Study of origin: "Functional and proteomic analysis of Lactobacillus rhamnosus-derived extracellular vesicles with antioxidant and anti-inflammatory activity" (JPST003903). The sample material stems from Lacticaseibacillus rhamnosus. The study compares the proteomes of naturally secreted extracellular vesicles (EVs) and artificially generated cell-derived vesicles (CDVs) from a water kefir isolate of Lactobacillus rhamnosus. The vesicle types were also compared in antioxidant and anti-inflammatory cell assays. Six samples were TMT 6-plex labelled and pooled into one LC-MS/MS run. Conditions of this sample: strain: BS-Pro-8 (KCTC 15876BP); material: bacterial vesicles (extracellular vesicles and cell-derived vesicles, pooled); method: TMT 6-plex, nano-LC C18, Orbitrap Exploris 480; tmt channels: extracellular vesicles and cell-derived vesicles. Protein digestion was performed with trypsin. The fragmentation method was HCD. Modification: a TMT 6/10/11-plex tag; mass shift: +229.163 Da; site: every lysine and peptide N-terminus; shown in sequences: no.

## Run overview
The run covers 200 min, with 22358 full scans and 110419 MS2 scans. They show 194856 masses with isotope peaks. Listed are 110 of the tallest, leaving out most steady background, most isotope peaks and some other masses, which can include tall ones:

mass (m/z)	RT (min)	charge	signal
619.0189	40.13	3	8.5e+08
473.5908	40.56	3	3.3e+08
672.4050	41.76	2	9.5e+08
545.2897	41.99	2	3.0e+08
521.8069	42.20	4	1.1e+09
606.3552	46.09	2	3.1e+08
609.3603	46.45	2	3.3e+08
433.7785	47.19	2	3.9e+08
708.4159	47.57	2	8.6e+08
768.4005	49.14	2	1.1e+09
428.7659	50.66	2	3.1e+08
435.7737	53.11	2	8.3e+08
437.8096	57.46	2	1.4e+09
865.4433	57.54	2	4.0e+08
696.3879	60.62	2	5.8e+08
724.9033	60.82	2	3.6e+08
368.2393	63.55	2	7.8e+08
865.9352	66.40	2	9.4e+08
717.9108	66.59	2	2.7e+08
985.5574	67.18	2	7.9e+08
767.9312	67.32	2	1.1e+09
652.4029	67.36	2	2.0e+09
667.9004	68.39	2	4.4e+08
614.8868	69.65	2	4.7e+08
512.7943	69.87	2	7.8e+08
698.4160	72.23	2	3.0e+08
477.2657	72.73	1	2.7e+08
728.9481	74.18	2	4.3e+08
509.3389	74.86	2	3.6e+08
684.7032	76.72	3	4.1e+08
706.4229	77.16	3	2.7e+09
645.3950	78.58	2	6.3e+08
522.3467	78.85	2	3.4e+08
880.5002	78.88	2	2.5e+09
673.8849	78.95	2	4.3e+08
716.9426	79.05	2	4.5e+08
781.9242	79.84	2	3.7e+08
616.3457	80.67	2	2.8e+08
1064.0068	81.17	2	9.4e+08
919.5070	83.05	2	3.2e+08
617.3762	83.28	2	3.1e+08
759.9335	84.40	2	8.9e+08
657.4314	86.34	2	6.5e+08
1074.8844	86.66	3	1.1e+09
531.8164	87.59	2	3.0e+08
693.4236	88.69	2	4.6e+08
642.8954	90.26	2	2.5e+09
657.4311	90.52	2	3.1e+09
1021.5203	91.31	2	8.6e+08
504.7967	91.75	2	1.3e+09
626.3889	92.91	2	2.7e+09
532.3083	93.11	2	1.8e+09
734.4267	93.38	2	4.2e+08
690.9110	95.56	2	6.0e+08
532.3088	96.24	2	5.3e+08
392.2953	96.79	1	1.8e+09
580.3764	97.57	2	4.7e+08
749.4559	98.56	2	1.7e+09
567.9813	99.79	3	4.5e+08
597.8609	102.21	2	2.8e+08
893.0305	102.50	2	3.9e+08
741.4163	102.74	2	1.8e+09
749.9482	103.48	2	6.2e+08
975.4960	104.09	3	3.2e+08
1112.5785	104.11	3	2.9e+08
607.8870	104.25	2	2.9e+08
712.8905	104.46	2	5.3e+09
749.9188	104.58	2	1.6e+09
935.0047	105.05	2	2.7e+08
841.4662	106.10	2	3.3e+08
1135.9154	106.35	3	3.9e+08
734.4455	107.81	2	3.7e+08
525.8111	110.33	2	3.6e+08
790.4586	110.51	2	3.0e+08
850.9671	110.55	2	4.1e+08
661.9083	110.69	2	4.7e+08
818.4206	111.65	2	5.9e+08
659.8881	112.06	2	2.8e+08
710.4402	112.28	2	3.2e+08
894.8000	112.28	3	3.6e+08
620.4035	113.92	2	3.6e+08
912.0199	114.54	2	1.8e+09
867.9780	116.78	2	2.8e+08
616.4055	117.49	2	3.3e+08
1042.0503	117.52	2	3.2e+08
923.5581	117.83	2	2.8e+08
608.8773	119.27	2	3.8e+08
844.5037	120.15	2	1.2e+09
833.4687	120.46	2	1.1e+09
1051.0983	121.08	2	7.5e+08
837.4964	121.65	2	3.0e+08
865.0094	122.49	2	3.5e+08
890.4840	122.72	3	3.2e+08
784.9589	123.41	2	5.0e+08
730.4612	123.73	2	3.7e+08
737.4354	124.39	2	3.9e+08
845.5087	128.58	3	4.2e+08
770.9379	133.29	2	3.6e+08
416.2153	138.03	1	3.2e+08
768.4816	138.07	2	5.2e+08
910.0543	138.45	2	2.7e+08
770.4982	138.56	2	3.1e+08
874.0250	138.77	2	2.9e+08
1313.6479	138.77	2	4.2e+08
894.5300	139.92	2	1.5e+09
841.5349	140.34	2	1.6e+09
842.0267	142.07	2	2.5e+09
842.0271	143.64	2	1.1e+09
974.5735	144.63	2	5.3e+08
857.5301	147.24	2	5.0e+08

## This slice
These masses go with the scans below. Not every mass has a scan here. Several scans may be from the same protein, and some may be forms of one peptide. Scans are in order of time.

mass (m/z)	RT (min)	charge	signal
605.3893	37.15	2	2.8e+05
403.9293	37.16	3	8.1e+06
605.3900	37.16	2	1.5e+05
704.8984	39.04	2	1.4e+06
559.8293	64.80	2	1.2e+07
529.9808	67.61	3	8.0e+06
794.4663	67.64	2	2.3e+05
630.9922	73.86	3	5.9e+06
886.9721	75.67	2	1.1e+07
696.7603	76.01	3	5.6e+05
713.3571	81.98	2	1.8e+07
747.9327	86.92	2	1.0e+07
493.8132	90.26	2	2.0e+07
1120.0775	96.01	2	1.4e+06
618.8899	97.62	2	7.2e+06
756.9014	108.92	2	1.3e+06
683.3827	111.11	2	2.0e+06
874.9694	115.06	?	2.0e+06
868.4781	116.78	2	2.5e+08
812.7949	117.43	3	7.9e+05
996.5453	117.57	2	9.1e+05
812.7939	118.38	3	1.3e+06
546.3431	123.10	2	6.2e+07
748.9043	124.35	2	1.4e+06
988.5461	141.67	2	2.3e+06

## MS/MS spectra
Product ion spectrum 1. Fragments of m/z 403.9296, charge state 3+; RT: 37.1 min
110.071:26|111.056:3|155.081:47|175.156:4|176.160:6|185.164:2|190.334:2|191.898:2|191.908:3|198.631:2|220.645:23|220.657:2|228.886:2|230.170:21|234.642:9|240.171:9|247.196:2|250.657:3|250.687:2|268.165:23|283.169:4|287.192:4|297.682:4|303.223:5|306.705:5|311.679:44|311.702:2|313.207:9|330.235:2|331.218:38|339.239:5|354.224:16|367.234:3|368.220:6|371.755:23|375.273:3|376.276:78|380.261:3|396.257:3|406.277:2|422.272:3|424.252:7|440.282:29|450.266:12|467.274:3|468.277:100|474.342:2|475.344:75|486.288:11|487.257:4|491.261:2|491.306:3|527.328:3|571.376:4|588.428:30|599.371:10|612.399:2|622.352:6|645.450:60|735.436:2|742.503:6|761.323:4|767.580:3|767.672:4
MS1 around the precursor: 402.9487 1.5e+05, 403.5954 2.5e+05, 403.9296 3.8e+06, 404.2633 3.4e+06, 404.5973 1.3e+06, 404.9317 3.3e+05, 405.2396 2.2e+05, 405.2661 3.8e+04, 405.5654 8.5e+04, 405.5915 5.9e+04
Fragment ions: b2 at 468.277 | y1 at 376.276 | y2 at 475.344 | y4 at 645.450 | PG internal at 155.081 | b4++ at 311.679 | b1 at 331.218 | y3 at 588.428 | y6++ at 440.282 | immonium H at 110.071 | y5++ at 371.755 | PGL internal at 268.165 | intact tag at 230.170 | b2-H2O at 450.266 | b2++ at 234.642 | y5 at 742.503 | b4 at 622.352 | b5++ at 368.220 | a1 at 303.223 | b3++ at 283.169 | PGLV internal at 367.234 | b5 at 735.436
Candidate peptides: {"THPGLVK": "almost certain, 99%"}
Protein: Transcription termination/antitermination protein NusA (nusA, A0AB74ID09)

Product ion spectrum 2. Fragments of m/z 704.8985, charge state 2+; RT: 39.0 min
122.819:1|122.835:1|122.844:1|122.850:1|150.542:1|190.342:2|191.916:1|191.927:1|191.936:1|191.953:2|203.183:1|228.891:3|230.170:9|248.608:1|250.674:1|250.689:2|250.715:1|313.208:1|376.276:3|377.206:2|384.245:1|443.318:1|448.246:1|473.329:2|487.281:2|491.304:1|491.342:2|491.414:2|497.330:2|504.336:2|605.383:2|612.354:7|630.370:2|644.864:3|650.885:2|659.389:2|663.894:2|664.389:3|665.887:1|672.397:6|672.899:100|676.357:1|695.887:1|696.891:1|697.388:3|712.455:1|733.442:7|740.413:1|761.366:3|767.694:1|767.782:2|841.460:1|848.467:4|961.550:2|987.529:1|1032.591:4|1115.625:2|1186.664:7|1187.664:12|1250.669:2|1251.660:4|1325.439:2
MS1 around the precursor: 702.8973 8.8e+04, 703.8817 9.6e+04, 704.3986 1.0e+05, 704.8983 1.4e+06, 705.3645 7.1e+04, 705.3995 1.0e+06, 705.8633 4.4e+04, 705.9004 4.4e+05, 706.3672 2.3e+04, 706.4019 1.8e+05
Fragment ions: p-CH4SO++ at 672.899 | intact tag at 230.170 | y4 at 733.442 | b4-CH4SO at 612.354 | y5 at 848.467 | y7 at 1032.591 | y1 at 376.276 | y2 at 504.336 | b1 at 377.206 | y3 at 605.383 | y6 at 961.550 | b3-CH4SO at 497.330 | b4 at 676.357 | b2-CH4SO at 384.245 | b6-CH4SO at 841.460 | b2 at 448.246 | p-H2O++ at 695.887 | b5-CH4SO at 740.413
Candidate peptides: {"M[Oxidation]AIDQTQK": "highly likely, 90%"}
Protein: Small ribosomal subunit protein uS15 (rpsO, A0A0E3CPJ7)

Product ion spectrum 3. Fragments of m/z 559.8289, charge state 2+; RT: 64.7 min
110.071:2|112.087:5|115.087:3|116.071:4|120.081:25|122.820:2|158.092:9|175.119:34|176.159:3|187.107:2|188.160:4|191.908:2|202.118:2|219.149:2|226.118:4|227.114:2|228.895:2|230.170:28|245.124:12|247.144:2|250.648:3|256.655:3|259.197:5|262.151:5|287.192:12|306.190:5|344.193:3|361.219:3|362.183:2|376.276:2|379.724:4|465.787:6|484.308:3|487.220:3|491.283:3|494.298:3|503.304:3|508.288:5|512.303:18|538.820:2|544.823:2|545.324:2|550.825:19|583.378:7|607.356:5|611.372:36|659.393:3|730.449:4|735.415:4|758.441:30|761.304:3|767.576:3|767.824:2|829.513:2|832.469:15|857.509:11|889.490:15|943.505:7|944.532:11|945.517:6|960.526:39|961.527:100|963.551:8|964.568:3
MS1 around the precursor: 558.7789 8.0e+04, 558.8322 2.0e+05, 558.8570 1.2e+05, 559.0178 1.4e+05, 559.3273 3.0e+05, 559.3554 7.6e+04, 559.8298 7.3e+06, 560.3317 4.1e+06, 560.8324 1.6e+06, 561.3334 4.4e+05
Fragment ions: b4 at 611.372 | y1 at 175.119 | b5 at 758.441 | intact tag at 230.170 | immonium F at 120.081 | p-H2O++ at 550.825 | b3 at 512.303 | y7 at 832.469 | b1 at 287.192 | y2-NH3 at 245.124 | b6 at 857.509 | b7 at 944.532 | y1-NH3 at 158.092 | a4 at 583.378 | immonium R-NH3 at 112.087 | a1 at 259.197 | y4 at 508.288 | y2 at 262.151 | y5 at 607.356 | a5 at 730.449 | y6 at 735.415 | PQ internal at 226.118 | y3-NH3 at 344.193 | y3 at 361.219 | a3 at 484.308 | a6 at 829.513 | VF internal at 247.144 | VF-CO internal at 219.149 | VS internal at 187.107
Candidate peptides: {"GPQVFVSR": "almost certain, 99%"}
Protein: Transcription termination/antitermination protein NusA (nusA, A0AB74ID09)

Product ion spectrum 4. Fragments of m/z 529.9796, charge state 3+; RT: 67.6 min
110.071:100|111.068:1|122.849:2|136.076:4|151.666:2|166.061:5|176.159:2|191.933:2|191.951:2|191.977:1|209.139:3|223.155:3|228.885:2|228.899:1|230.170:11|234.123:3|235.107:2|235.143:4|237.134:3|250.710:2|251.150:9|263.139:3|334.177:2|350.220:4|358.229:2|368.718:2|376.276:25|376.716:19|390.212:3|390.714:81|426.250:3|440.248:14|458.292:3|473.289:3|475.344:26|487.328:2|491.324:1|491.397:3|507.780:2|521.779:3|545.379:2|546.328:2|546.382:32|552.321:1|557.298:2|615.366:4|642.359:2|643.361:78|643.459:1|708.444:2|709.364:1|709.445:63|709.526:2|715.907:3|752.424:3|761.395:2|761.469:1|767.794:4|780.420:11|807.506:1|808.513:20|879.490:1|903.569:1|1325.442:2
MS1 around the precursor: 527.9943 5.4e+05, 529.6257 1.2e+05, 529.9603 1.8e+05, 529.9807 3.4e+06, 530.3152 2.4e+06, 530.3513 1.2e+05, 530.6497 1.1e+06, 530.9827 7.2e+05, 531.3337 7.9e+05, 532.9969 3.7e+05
Fragment ions: immonium H at 110.071 | b5++ at 390.714 | b4 at 643.361 | y4 at 709.445 | y3 at 546.382 | y2 at 475.344 | y1 at 376.276 | y5 at 808.513 | b6++ at 440.248 | intact tag at 230.170 | b5 at 780.420 | IH internal at 251.150 | a4 at 615.366 | IHV internal at 350.220 | VY-CO internal at 235.143 | immonium Y at 136.076 | y6++ at 473.289 | HV internal at 237.134 | HV-CO internal at 209.139 | b7++ at 521.779 | a5 at 752.424 | IH-CO internal at 223.155 | VY internal at 263.139 | b8++ at 557.298 | YA internal at 235.107 | b1 at 358.229 | VYA internal at 334.177 | b6 at 879.490
Candidate peptides: {"QGDIHVYAVK": "almost certain, 99%"}
Protein: Transcription termination/antitermination protein NusA (nusA, A0AB74ID09)

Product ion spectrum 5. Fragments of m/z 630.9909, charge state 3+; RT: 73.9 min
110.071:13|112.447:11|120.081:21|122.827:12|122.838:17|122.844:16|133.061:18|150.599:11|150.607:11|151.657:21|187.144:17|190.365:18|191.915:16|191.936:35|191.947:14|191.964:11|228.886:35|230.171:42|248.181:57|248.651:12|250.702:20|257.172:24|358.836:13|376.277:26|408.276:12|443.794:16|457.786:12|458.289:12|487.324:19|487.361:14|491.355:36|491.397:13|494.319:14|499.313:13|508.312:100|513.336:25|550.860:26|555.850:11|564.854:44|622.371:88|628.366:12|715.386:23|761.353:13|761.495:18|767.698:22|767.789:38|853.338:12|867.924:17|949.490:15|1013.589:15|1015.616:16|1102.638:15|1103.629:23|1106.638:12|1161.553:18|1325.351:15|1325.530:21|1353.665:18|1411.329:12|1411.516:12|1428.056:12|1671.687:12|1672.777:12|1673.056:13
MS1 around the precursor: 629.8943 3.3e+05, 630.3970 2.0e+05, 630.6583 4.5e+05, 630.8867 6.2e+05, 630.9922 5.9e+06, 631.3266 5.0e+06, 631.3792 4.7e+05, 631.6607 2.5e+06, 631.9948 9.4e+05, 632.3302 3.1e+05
Fragment ions: intact tag at 230.171 | y1 at 376.277 | y2 at 513.336 | y2++ at 257.172 | b5 at 715.386 | immonium F at 120.081 | b7 at 949.490 | immonium H at 110.071 | y3 at 628.366 | b2 at 458.289
Candidate peptides: {"IDAGEFSADQDHK": "more likely than not, 75%", "something else": "less likely, 25%"}
Protein: Ribonuclease 3 (rnc, A0AAQ2RV53), if the peptide is right

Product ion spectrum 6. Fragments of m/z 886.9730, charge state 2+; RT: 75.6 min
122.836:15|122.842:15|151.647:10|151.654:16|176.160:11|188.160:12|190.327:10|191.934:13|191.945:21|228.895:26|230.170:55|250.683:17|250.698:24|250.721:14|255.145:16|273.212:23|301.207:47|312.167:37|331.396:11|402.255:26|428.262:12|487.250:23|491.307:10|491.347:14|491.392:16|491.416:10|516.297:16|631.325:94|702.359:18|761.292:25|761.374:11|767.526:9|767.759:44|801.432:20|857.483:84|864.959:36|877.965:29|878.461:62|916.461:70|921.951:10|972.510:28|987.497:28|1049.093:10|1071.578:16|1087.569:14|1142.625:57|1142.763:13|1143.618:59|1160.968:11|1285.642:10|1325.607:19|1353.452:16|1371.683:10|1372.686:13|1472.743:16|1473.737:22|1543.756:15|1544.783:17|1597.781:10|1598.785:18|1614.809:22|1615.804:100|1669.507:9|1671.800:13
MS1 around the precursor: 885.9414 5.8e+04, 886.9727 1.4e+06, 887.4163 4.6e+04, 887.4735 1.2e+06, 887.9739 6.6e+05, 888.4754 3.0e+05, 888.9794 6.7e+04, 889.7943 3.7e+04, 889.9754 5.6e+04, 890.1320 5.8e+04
Fragment ions: b4 at 631.325 | y9 at 857.483 | b7 at 916.461 | p-NH3++ at 878.461 | y12 at 1142.625 | intact tag at 230.170 | b1 at 301.207 | y3-NH3 at 312.167 | p-H2O++ at 877.965 | b8 at 987.497 | y10 at 972.510 | b2 at 402.255 | a1 at 273.212 | y15 M+1 at 1473.737 | b6 at 801.432 | b5 at 702.359 | y15 at 1472.743 | b3 at 516.297 | y11 at 1071.578 | y2-NH3 at 255.145 | y14 M+1 at 1372.686 | y4 at 428.262 | y14 at 1371.683
Candidate peptides: {"ATNDAVDAVGTTVGPR": "almost certain, 99%"}
Protein: Transcription termination/antitermination protein NusA (nusA, A0AB74ID09)

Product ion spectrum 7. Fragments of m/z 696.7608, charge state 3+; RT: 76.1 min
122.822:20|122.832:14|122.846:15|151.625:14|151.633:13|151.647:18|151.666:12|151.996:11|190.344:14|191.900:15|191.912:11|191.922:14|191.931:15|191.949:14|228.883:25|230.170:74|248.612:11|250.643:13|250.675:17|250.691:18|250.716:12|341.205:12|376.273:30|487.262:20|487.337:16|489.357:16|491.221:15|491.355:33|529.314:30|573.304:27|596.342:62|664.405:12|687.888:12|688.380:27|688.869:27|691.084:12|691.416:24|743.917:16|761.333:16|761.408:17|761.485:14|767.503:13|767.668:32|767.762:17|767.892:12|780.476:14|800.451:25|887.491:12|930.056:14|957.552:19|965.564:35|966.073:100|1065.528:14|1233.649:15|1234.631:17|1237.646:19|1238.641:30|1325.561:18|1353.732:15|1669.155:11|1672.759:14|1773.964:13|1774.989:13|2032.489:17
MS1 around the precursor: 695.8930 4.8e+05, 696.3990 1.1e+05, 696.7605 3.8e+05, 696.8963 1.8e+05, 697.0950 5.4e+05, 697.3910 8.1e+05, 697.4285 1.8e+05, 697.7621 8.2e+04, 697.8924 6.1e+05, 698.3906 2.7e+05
Fragment ions: intact tag at 230.170 | b3 at 529.314 | y1 at 376.273 | b10++ at 800.451 | p-NH3+++ M+1 at 691.416 | b9++ at 743.917 | y2 at 489.357 | y9++ at 780.476 | p-NH3+++ at 691.084
Candidate peptides: {"AIDQTQKNEIIK": "about even, 50%", "something else": "about even, 50%"}
Protein: Small ribosomal subunit protein uS15 (rpsO, A0A0E3CPJ7), if the peptide is right

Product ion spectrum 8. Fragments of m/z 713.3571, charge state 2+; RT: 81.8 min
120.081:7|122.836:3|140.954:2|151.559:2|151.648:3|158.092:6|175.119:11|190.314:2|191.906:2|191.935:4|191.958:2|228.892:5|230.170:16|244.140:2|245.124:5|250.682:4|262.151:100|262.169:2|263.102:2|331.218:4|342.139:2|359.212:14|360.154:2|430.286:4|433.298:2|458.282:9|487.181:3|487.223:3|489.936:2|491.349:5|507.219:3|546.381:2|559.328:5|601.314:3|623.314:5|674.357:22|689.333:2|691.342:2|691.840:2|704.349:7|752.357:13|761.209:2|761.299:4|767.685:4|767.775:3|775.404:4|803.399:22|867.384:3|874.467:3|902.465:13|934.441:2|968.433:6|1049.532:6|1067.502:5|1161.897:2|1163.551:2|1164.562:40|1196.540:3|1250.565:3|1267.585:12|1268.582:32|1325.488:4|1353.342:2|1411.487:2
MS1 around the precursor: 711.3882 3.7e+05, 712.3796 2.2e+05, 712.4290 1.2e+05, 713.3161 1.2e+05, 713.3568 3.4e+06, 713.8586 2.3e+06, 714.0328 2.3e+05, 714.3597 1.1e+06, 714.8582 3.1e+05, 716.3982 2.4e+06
Fragment ions: y2 at 262.151 | b8 at 1164.562 | b5 at 803.399 | b4 at 674.357 | intact tag at 230.170 | b1 at 359.212 | b6 at 902.465 | y6 at 752.357 | y1 at 175.119 | b2 at 458.282 | p-H2O++ at 704.349 | immonium F at 120.081 | y8 at 968.433 | b7 at 1049.532 | y1-NH3 at 158.092 | y9 at 1067.502 | b3 at 559.328 | y2-NH3 at 245.124 | y5 at 623.314 | a1 at 331.218 | a5 at 775.404 | a2 at 430.286 | a6 at 874.467 | y7 at 867.384 | y4-NH3 at 507.219 | y3-NH3 at 360.154 | y2-H2O at 244.140 | FD internal at 263.102
Candidate peptides: {"EVTDEVFDSR": "almost certain, 99%"}
Protein: Transcription termination/antitermination protein NusA (nusA, A0AB74ID09)

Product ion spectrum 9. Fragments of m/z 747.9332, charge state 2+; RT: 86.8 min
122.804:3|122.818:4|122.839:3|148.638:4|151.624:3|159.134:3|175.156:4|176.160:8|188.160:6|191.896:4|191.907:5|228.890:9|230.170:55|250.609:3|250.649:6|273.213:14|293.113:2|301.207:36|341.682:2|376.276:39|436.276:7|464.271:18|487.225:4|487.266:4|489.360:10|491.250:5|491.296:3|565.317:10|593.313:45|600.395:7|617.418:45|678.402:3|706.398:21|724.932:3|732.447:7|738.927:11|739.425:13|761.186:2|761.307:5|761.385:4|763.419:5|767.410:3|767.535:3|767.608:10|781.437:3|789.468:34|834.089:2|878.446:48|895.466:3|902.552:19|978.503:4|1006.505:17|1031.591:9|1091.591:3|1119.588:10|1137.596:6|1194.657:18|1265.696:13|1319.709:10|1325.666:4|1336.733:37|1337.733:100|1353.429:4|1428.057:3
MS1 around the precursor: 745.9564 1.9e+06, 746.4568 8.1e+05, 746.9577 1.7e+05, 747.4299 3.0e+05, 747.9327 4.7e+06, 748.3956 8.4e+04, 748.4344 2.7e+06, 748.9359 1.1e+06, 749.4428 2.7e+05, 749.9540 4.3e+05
Fragment ions: intact tag at 230.170 | b6 at 878.446 | b3 at 593.313 | y3 at 617.418 | y1 at 376.276 | b1 at 301.207 | y5 at 789.468 | b4 at 706.398 | y6 at 902.552 | y8 at 1194.657 | b2 at 464.271 | b7 at 1006.505 | a1 at 273.213 | p-NH3++ at 739.425 | p-H2O++ at 738.927 | b8 at 1119.588 | y2 at 489.360 | a3 at 565.317 | y7 at 1031.591 | y3-NH3 at 600.395 | a2 at 436.276 | y4 at 732.447 | b5 at 763.419 | a7 at 978.503 | a8 at 1091.591 | a4 at 678.402 | YE internal at 293.113
Candidate peptides: {"AYEIGDQIK": "almost certain, 99%"}
Protein: Transcription termination/antitermination protein NusA (nusA, A0AB74ID09)

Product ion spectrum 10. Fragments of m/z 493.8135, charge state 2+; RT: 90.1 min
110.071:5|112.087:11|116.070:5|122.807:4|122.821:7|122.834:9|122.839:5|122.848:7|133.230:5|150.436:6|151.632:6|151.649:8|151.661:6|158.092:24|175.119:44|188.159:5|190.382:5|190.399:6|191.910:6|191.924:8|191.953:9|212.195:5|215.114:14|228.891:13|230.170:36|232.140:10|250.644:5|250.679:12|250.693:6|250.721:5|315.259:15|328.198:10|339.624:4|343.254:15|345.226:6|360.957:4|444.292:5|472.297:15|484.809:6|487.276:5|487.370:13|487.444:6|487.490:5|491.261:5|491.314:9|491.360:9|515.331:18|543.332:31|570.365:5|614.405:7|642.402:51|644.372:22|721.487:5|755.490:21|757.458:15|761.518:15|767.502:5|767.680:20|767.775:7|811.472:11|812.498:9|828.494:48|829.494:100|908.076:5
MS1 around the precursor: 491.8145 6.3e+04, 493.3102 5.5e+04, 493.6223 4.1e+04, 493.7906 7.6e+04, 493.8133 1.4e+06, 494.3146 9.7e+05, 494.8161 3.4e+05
Fragment ions: b4 at 642.402 | y1 at 175.119 | intact tag at 230.170 | b3 at 543.332 | y1-NH3 at 158.092 | y6 at 644.372 | b5 at 755.490 | y5 at 515.331 | b1 at 343.254 | a1 at 315.259 | b2 at 472.297 | y2-NH3 at 215.114 | immonium R-NH3 at 112.087 | y3-NH3 at 328.198 | y2 at 232.140 | a4 at 614.405 | y3 at 345.226 | p-H2O++ at 484.809 | y4 at 444.292
Candidate peptides: {"IEAVLGR": "almost certain, 99%"}
Protein: Transcription termination/antitermination protein NusA (nusA, A0AB74ID09)

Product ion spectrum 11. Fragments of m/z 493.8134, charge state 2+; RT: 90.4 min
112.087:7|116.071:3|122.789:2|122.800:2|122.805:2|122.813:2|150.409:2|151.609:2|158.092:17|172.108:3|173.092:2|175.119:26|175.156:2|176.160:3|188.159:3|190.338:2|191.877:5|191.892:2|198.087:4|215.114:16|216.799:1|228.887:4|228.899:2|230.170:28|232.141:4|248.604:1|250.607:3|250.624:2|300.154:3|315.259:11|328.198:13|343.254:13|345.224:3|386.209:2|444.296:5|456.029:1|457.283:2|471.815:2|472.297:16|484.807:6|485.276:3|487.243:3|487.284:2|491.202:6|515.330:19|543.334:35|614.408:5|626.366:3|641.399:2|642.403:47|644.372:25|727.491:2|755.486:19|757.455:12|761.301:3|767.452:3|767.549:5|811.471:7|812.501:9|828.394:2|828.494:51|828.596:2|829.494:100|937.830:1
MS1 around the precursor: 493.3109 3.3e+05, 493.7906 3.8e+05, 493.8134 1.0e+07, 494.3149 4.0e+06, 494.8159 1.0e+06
The same precursor as scan 10 and at about the same time. The peaks in common include scan 10's b4, b5, y1, y2, y3, y4, y5 and y6.
Fragment ions: b4 at 642.403 | b3 at 543.334 | intact tag at 230.170 | y1 at 175.119 | y6 at 644.372 | y5 at 515.330 | b5 at 755.486 | y1-NH3 at 158.092 | b2 at 472.297 | y2-NH3 at 215.114 | b1 at 343.254 | y3-NH3 at 328.198 | a1 at 315.259 | b6 at 812.501 | immonium R-NH3 at 112.087 | p-H2O++ at 484.807 | a4 at 614.408 | y4 at 444.296 | y2 at 232.141 | y3 at 345.224 | y6-H2O at 626.366 | EAV internal at 300.154 | a5 at 727.491
Candidate peptides: {"IEAVLGR": "almost certain, 99%"}
Protein: Transcription termination/antitermination protein NusA (nusA, A0AB74ID09)

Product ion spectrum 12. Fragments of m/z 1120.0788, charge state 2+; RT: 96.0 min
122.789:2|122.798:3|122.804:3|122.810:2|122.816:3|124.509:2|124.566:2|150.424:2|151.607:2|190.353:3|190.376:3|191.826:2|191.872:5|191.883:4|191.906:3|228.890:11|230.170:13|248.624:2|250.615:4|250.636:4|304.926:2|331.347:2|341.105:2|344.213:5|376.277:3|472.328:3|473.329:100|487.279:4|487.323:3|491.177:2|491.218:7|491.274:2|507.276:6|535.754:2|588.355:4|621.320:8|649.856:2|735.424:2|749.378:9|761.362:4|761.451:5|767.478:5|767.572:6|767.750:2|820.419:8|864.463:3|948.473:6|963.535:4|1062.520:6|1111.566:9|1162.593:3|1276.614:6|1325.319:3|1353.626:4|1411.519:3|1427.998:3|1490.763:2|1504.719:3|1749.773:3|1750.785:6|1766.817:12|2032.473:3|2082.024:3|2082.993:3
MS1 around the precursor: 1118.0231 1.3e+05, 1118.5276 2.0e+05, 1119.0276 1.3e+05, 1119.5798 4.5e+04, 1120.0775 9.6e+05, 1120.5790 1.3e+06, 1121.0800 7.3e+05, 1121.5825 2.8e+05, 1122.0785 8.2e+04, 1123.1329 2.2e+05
Fragment ions: y2 at 473.329 | intact tag at 230.170 | b13 at 1766.817 | b4 at 749.378 | p-NH3++ at 1111.566 | b5 at 820.419 | b3 at 621.320 | b2 at 507.276 | b9 at 1276.614 | b6 at 948.473 | b7 at 1062.520 | b1 at 344.213 | y3 at 588.355 | y6 at 963.535 | y1 at 376.277 | y5 at 864.463 | b11 at 1504.719 | y11 at 1490.763 | y4 at 735.424
Candidate peptides: {"NYNQAQNVDVEFDPK": "almost certain, 99%"}
Protein: Transcription termination/antitermination protein NusA (nusA, A0AB74ID09)

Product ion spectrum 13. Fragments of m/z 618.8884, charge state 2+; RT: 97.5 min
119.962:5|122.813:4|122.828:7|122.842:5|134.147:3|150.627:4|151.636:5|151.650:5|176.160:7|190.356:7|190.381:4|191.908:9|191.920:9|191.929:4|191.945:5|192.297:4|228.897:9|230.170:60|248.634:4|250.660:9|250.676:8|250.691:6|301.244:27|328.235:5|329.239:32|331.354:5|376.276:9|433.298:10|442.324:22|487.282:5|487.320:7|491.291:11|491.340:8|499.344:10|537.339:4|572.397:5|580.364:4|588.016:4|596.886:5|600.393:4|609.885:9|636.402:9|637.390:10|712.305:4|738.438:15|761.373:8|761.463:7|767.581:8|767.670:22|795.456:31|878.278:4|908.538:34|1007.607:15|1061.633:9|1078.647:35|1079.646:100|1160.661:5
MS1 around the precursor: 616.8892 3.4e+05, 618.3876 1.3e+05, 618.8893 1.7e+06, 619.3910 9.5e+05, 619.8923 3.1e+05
Fragment ions: intact tag at 230.170 | y7 at 908.538 | b1 at 329.239 | y6 at 795.456 | a1 at 301.244 | b2 at 442.324 | y5 at 738.438 | b3 at 499.344 | y4 at 637.390 | y2 at 433.298 | y1 at 376.276 | p-H2O++ at 609.885 | a4 at 572.397 | y3 at 580.364 | b4 at 600.393
Candidate peptides: {"VLGTGFGK": "almost certain, 99%"}
Protein: Ribonuclease 3 (rnc, A0AAQ2RV53)

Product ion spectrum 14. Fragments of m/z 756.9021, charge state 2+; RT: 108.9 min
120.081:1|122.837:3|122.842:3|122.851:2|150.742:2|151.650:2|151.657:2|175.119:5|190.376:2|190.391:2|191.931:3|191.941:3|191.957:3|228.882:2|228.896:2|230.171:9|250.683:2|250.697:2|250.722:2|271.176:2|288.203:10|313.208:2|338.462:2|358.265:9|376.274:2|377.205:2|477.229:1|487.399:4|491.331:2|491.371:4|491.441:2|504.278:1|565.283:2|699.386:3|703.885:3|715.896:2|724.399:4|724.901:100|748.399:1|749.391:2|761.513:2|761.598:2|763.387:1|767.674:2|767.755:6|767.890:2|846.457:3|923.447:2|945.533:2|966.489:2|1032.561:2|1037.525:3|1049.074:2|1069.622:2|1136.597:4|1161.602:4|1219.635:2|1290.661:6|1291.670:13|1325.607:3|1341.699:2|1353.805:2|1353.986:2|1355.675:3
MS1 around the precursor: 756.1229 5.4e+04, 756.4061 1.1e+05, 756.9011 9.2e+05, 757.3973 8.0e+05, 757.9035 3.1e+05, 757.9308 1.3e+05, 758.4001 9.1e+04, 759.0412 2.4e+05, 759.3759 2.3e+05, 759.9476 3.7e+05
Fragment ions: p-CH4SO++ at 724.901 | y2 at 288.203 | intact tag at 230.171 | y1 at 175.119 | b9-CH4SO at 1161.602 | y10 at 1136.597 | y9 at 1037.525 | b5-CH4SO at 699.386 | b6-CH4SO at 846.457 | b1 at 377.205 | y8 at 966.489 | b8-CH4SO at 1032.561 | y2-NH3 at 271.176 | immonium F at 120.081 | y4 at 504.278 | b5 at 763.387
Candidate peptides: {"M[Oxidation]VASEFVSELR": "highly likely, 90%"}
Protein: Ribonuclease 3 (rnc, A0AAQ2RV53)

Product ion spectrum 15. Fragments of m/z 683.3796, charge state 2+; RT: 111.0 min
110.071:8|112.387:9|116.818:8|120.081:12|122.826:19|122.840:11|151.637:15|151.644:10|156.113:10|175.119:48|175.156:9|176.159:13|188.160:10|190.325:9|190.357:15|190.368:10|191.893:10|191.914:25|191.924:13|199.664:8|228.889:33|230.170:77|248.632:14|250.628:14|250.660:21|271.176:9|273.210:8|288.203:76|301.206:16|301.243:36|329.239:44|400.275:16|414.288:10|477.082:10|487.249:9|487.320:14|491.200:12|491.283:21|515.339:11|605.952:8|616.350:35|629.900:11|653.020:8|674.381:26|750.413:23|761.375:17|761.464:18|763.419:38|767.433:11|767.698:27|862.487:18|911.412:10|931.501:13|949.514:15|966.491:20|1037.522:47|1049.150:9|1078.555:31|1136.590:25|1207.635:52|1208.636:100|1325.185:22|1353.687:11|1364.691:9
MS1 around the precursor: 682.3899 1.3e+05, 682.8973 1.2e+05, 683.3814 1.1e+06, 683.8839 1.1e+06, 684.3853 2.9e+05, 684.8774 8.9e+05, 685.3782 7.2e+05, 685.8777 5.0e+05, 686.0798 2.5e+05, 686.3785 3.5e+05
Against scan 14, the neutral mass is about 147.05 Da lighter. The peaks in common include scan 14's y1, y2, y8 and y9. Moved by the same mass: that scan's b5 to 616.350 (b4 here).
Fragment ions: intact tag at 230.170 | y2 at 288.203 | y1 at 175.119 | y9 at 1037.522 | b1 at 329.239 | b5 at 763.419 | a1 at 301.243 | b4 at 616.350 | b8 at 1078.555 | p-H2O++ at 674.381 | y6 at 750.413 | y8 at 966.491 | b6 at 862.487 | b2 at 400.275 | b7 at 949.514 | b7-H2O at 931.501 | immonium F at 120.081 | y2-NH3 at 271.176 | y4-NH3 at 487.249
Candidate peptides: {"VASEFVSELR": "almost certain, 99%"}
Protein: Ribonuclease 3 (rnc, A0AAQ2RV53)

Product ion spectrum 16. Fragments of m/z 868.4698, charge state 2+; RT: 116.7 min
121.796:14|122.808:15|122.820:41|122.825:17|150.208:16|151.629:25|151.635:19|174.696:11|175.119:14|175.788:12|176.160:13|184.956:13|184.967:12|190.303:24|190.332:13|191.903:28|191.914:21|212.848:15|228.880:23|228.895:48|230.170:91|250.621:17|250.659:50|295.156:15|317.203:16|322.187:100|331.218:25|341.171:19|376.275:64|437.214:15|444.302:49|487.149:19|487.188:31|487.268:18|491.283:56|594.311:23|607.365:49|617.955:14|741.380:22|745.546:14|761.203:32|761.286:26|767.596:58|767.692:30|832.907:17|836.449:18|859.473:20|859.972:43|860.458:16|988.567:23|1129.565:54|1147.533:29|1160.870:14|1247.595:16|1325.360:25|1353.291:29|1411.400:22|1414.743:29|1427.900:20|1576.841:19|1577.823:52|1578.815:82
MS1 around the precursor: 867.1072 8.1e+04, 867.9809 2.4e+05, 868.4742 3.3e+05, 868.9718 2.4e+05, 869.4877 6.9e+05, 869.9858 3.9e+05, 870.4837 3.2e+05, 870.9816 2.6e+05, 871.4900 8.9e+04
Fragment ions: y2 at 322.187 | intact tag at 230.170 | y10 at 1129.565 | b2 at 444.302 | b3 at 607.365 | b11 at 1414.743 | b1 at 331.218 | b7 at 988.567 | y3 at 437.214 | y1 at 175.119
Candidate peptides: {"TLYPVNAPVDDFR": "almost certain, 99%"}
Protein: Glycosyl hydrolase GH126 (A0A7D7PPE2)

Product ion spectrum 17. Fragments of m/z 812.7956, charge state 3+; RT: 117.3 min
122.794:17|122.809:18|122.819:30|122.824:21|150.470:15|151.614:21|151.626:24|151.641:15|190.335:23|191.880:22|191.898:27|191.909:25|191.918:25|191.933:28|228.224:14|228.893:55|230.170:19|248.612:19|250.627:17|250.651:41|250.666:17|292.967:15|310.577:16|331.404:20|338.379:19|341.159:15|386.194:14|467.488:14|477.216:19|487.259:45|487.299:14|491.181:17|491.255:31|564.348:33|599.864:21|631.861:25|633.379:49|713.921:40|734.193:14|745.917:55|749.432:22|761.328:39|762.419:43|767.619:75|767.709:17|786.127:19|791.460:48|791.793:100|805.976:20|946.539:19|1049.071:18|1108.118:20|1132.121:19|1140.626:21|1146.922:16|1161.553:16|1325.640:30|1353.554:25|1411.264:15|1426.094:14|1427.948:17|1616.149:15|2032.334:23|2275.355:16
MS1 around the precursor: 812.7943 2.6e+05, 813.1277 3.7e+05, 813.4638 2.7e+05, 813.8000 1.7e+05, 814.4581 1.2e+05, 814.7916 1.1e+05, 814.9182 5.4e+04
Fragment ions: p-CH4SO+++ M+1 at 791.793 | b9++ at 745.917 | y3 at 633.379 | p-CH4SO+++ at 791.460 | y4 at 762.419 | b7++ at 631.861 | intact tag at 230.170 | y6 at 946.539
Candidate peptides: {"SKEM[Oxidation]IQALDALEQEK": "highly likely, 90%"}
Protein: Transcription termination/antitermination protein NusA (nusA, A0AB74ID09)

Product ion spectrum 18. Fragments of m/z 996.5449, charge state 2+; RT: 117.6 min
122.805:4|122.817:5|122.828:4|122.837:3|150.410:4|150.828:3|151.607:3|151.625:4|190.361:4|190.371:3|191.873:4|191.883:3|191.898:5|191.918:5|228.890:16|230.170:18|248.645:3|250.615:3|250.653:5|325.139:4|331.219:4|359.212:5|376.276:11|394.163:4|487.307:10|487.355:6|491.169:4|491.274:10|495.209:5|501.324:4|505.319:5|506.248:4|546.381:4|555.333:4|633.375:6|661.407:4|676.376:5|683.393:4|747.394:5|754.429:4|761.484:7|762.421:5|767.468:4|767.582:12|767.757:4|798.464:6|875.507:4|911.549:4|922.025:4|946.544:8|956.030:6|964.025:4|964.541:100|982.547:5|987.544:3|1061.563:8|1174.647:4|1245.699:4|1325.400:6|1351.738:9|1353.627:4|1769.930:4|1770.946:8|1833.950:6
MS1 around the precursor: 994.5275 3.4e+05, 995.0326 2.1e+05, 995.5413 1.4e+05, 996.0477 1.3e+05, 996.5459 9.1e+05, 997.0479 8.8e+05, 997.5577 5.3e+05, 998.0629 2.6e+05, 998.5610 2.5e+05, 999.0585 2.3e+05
Against scan 17, the neutral mass is about 444.29 Da lighter. Shared peaks include scan 17's y3, y4 and y6.
Fragment ions: p-CH4SO++ at 964.541 | intact tag at 230.170 | y1 at 376.276 | y2-H2O at 487.307 | y6 at 946.544 | y7 at 1061.563 | y3 at 633.375 | b4 at 747.394 | y2 at 505.319 | b1 at 359.212 | y4 at 762.421 | b7-CH4SO at 982.547 | y5 at 875.507 | a1 at 331.219 | b5-CH4SO at 754.429 | y8 at 1174.647 | y9 at 1245.699 | b2 at 506.248 | b3-CH4SO at 555.333 | b4-CH4SO at 683.393 | p-H2O++ at 987.544
Candidate peptides: {"EM[Oxidation]IQALDALEQEK": "almost certain, 99%"}
Protein: Transcription termination/antitermination protein NusA (nusA, A0AB74ID09)

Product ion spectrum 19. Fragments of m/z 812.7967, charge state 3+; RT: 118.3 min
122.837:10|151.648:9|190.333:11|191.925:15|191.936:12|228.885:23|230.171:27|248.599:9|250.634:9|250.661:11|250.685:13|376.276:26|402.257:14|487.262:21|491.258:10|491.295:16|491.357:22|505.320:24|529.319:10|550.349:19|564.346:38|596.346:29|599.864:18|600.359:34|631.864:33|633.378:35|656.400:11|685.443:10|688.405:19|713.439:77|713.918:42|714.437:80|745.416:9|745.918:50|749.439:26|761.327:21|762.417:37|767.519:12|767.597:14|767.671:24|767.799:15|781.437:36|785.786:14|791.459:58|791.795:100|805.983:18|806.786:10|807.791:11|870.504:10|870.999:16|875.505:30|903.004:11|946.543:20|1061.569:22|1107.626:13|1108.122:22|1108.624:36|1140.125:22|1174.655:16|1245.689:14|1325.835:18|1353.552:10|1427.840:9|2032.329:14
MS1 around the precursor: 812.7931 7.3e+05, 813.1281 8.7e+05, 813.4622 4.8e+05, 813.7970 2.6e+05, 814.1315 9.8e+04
The same precursor as scan 17. Recurring here: that scan's b7++, b9++, y3, y4 and y6.
Fragment ions: p-CH4SO+++ M+1 at 791.795 | p-CH4SO+++ at 791.459 | b9++ at 745.918 | y4 at 762.417 | b10++ at 781.437 | y3 at 633.378 | b7++ at 631.864 | y5 at 875.505 | b6++ at 596.346 | intact tag at 230.171 | y1 at 376.276 | y2 at 505.320 | y7 at 1061.569 | y6 at 946.543 | b8++ at 688.405 | y8 at 1174.655 | y9 at 1245.689 | b3++ at 402.257 | p-H2O+++ at 806.786
Candidate peptides: {"SKEM[Oxidation]IQALDALEQEK": "almost certain, 99%"}
Protein: Transcription termination/antitermination protein NusA (nusA, A0AB74ID09)

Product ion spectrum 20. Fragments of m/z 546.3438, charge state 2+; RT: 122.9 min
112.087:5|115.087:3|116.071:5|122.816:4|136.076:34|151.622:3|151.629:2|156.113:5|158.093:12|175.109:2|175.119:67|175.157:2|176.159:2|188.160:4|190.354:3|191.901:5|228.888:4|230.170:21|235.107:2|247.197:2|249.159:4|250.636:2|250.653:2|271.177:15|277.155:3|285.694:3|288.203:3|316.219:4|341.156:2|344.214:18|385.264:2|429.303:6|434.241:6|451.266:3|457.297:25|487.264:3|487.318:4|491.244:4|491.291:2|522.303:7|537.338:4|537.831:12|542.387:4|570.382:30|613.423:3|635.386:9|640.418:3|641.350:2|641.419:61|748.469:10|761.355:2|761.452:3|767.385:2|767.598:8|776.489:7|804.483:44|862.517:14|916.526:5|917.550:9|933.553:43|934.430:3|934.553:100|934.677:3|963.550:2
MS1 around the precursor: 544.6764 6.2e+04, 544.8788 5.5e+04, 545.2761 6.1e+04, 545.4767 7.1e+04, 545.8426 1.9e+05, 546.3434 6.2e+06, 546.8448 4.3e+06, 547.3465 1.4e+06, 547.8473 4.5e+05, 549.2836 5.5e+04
Fragment ions: y1 at 175.119 | b4 at 641.419 | b5 at 804.483 | immonium Y at 136.076 | b3 at 570.382 | b2 at 457.297 | intact tag at 230.170 | b1 at 344.214 | y2-NH3 at 271.177 | y1-NH3 at 158.093 | p-NH3++ at 537.831 | y6 at 748.469 | y5 at 635.386 | a5 at 776.489 | y4 at 522.303 | a2 at 429.303 | y3-NH3 at 434.241 | immonium R-NH3 at 112.087 | YL-CO internal at 249.159 | a3 at 542.387 | a1 at 316.219 | p-H2O++ at 537.338 | a4 at 613.423 | YL internal at 277.155 | y2 at 288.203 | y3 at 451.266 | AY internal at 235.107
Candidate peptides: {"NLLAYLR": "almost certain, 99%"}
Protein: Small ribosomal subunit protein uS15 (rpsO, A0A0E3CPJ7)

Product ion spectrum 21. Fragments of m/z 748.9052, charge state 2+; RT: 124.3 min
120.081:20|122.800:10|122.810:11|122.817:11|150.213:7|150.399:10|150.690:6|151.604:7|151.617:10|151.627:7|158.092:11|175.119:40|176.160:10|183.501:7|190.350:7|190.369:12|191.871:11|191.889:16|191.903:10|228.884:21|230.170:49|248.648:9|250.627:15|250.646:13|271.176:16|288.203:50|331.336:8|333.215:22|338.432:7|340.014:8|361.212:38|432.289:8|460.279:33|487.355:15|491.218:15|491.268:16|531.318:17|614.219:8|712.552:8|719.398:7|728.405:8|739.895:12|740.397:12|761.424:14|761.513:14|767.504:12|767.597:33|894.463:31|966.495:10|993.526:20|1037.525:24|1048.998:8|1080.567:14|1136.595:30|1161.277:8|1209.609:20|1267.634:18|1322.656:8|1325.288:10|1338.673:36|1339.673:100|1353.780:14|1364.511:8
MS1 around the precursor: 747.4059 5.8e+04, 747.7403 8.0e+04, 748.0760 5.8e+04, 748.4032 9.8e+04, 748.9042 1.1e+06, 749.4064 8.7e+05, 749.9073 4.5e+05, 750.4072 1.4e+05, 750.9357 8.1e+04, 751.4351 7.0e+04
Against scan 14, the neutral mass is about 15.99 Da lighter. Recurring here: scan 14's y1, y2, y8, y9 and y10. Moved by the same mass: that scan's b1 to 361.212.
Fragment ions: y2 at 288.203 | intact tag at 230.170 | y1 at 175.119 | b1 at 361.212 | b2 at 460.279 | b6 at 894.463 | y10 at 1136.595 | y9 at 1037.525 | a1 at 333.215 | b7 at 993.526 | immonium F at 120.081 | b9 at 1209.609 | b3 at 531.318 | y2-NH3 at 271.176 | b8 at 1080.567 | p-NH3++ at 740.397 | p-H2O++ at 739.895 | y1-NH3 at 158.092 | y8 at 966.495 | a2 at 432.289
Candidate peptides: {"MVASEFVSELR": "almost certain, 99%"}
Protein: Ribonuclease 3 (rnc, A0AAQ2RV53)

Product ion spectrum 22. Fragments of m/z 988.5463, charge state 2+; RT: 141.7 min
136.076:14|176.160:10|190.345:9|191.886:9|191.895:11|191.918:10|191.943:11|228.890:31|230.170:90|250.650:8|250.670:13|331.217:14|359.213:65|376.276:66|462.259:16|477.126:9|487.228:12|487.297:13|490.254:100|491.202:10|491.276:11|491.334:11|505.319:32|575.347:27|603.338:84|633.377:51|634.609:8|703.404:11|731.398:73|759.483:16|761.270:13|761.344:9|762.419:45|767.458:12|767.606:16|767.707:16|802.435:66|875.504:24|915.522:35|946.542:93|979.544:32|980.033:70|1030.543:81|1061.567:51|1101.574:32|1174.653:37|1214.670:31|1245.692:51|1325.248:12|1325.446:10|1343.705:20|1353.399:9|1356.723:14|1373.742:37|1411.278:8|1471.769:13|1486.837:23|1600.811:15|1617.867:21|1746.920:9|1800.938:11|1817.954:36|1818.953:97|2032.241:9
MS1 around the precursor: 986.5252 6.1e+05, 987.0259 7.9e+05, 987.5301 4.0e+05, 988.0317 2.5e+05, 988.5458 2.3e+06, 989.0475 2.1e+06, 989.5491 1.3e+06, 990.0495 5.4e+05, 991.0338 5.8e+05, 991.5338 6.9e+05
Compared with scan 18, this peptide measures about 16.00 Da lighter. Recurring here: scan 18's y2, y3, y4, y5, y6, y7, y8 and y9. Shifted by that mass: that scan's b2 to 490.254, b4 to 731.398.
Fragment ions: b2 at 490.254 | y6 at 946.542 | intact tag at 230.170 | b3 at 603.338 | b7 at 1030.543 | b4 at 731.398 | p-NH3++ at 980.033 | y1 at 376.276 | b5 at 802.435 | b1 at 359.213 | y7 at 1061.567 | y9 at 1245.692 | y3 at 633.377 | y4 at 762.419 | y10 at 1373.742 | y8 at 1174.653 | b6 at 915.522 | b8 at 1101.574 | p-H2O++ at 979.544 | y2 at 505.319 | b9 at 1214.670 | a3 at 575.347 | y5 at 875.504 | y11 at 1486.837 | y12 at 1617.867 | b10 at 1343.705 | a2 at 462.259 | b12 at 1600.811 | a1 at 331.217 | y10-NH3 at 1356.723 | b11 at 1471.769 | a4 at 703.404
Candidate peptides: {"EMIQALDALEQEK": "almost certain, 99%"}
Protein: Transcription termination/antitermination protein NusA (nusA, A0AB74ID09)

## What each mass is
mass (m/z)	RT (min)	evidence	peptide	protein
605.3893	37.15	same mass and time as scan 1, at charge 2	THPGLVK	nusA
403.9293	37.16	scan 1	THPGLVK	nusA
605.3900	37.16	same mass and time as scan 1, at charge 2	THPGLVK	nusA
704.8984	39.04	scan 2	M[Oxidation]AIDQTQK	rpsO
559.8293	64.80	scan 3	GPQVFVSR	nusA
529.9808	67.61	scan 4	QGDIHVYAVK	nusA
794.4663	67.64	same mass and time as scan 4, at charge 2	QGDIHVYAVK	nusA
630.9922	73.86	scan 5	IDAGEFSADQDHK (uncertain)	rnc, if the peptide is right
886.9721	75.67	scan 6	ATNDAVDAVGTTVGPR	nusA
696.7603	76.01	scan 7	AIDQTQKNEIIK (only a guess)	rpsO, if the peptide is right
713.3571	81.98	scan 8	EVTDEVFDSR	nusA
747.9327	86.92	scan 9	AYEIGDQIK	nusA
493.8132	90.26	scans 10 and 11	IEAVLGR	nusA
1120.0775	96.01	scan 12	NYNQAQNVDVEFDPK	nusA
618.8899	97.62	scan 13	VLGTGFGK	rnc
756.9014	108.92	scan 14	M[Oxidation]VASEFVSELR	rnc
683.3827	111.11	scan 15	VASEFVSELR	rnc
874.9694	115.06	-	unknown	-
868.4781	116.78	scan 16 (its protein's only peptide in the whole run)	TLYPVNAPVDDFR	Glycosyl hydrolase GH126 (A0A7D7PPE2) (rests on one peptide)
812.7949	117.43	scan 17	SKEM[Oxidation]IQALDALEQEK	nusA
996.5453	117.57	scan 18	EM[Oxidation]IQALDALEQEK	nusA
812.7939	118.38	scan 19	SKEM[Oxidation]IQALDALEQEK	nusA
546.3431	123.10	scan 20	NLLAYLR	rpsO
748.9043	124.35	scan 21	MVASEFVSELR	rnc
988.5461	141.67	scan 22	EMIQALDALEQEK	nusA

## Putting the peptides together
- Scans 1, 3, 4, 6, 8, 9, 10, 11, 12, 17, 18, 19 and 22: 10 peptides of Transcription termination/antitermination protein NusA (nusA, A0AB74ID09). These scans cover residues 2-16, 38-72, 86-94, 157-163, 191-205 and 239-254 of its 404 residues.
- Scans 2 and 20: 2 peptides of Small ribosomal subunit protein uS15 (rpsO, A0A0E3CPJ7). These scans cover residues 1-8 and 65-71 of its 89 residues. Scan 7 may belong here too.
- Scans 13, 14, 15 and 21: 3 peptides of Ribonuclease 3 (rnc, A0AAQ2RV53). These scans cover residues 1-11 and 205-212 of its 231 residues. Scan 5 may belong here too.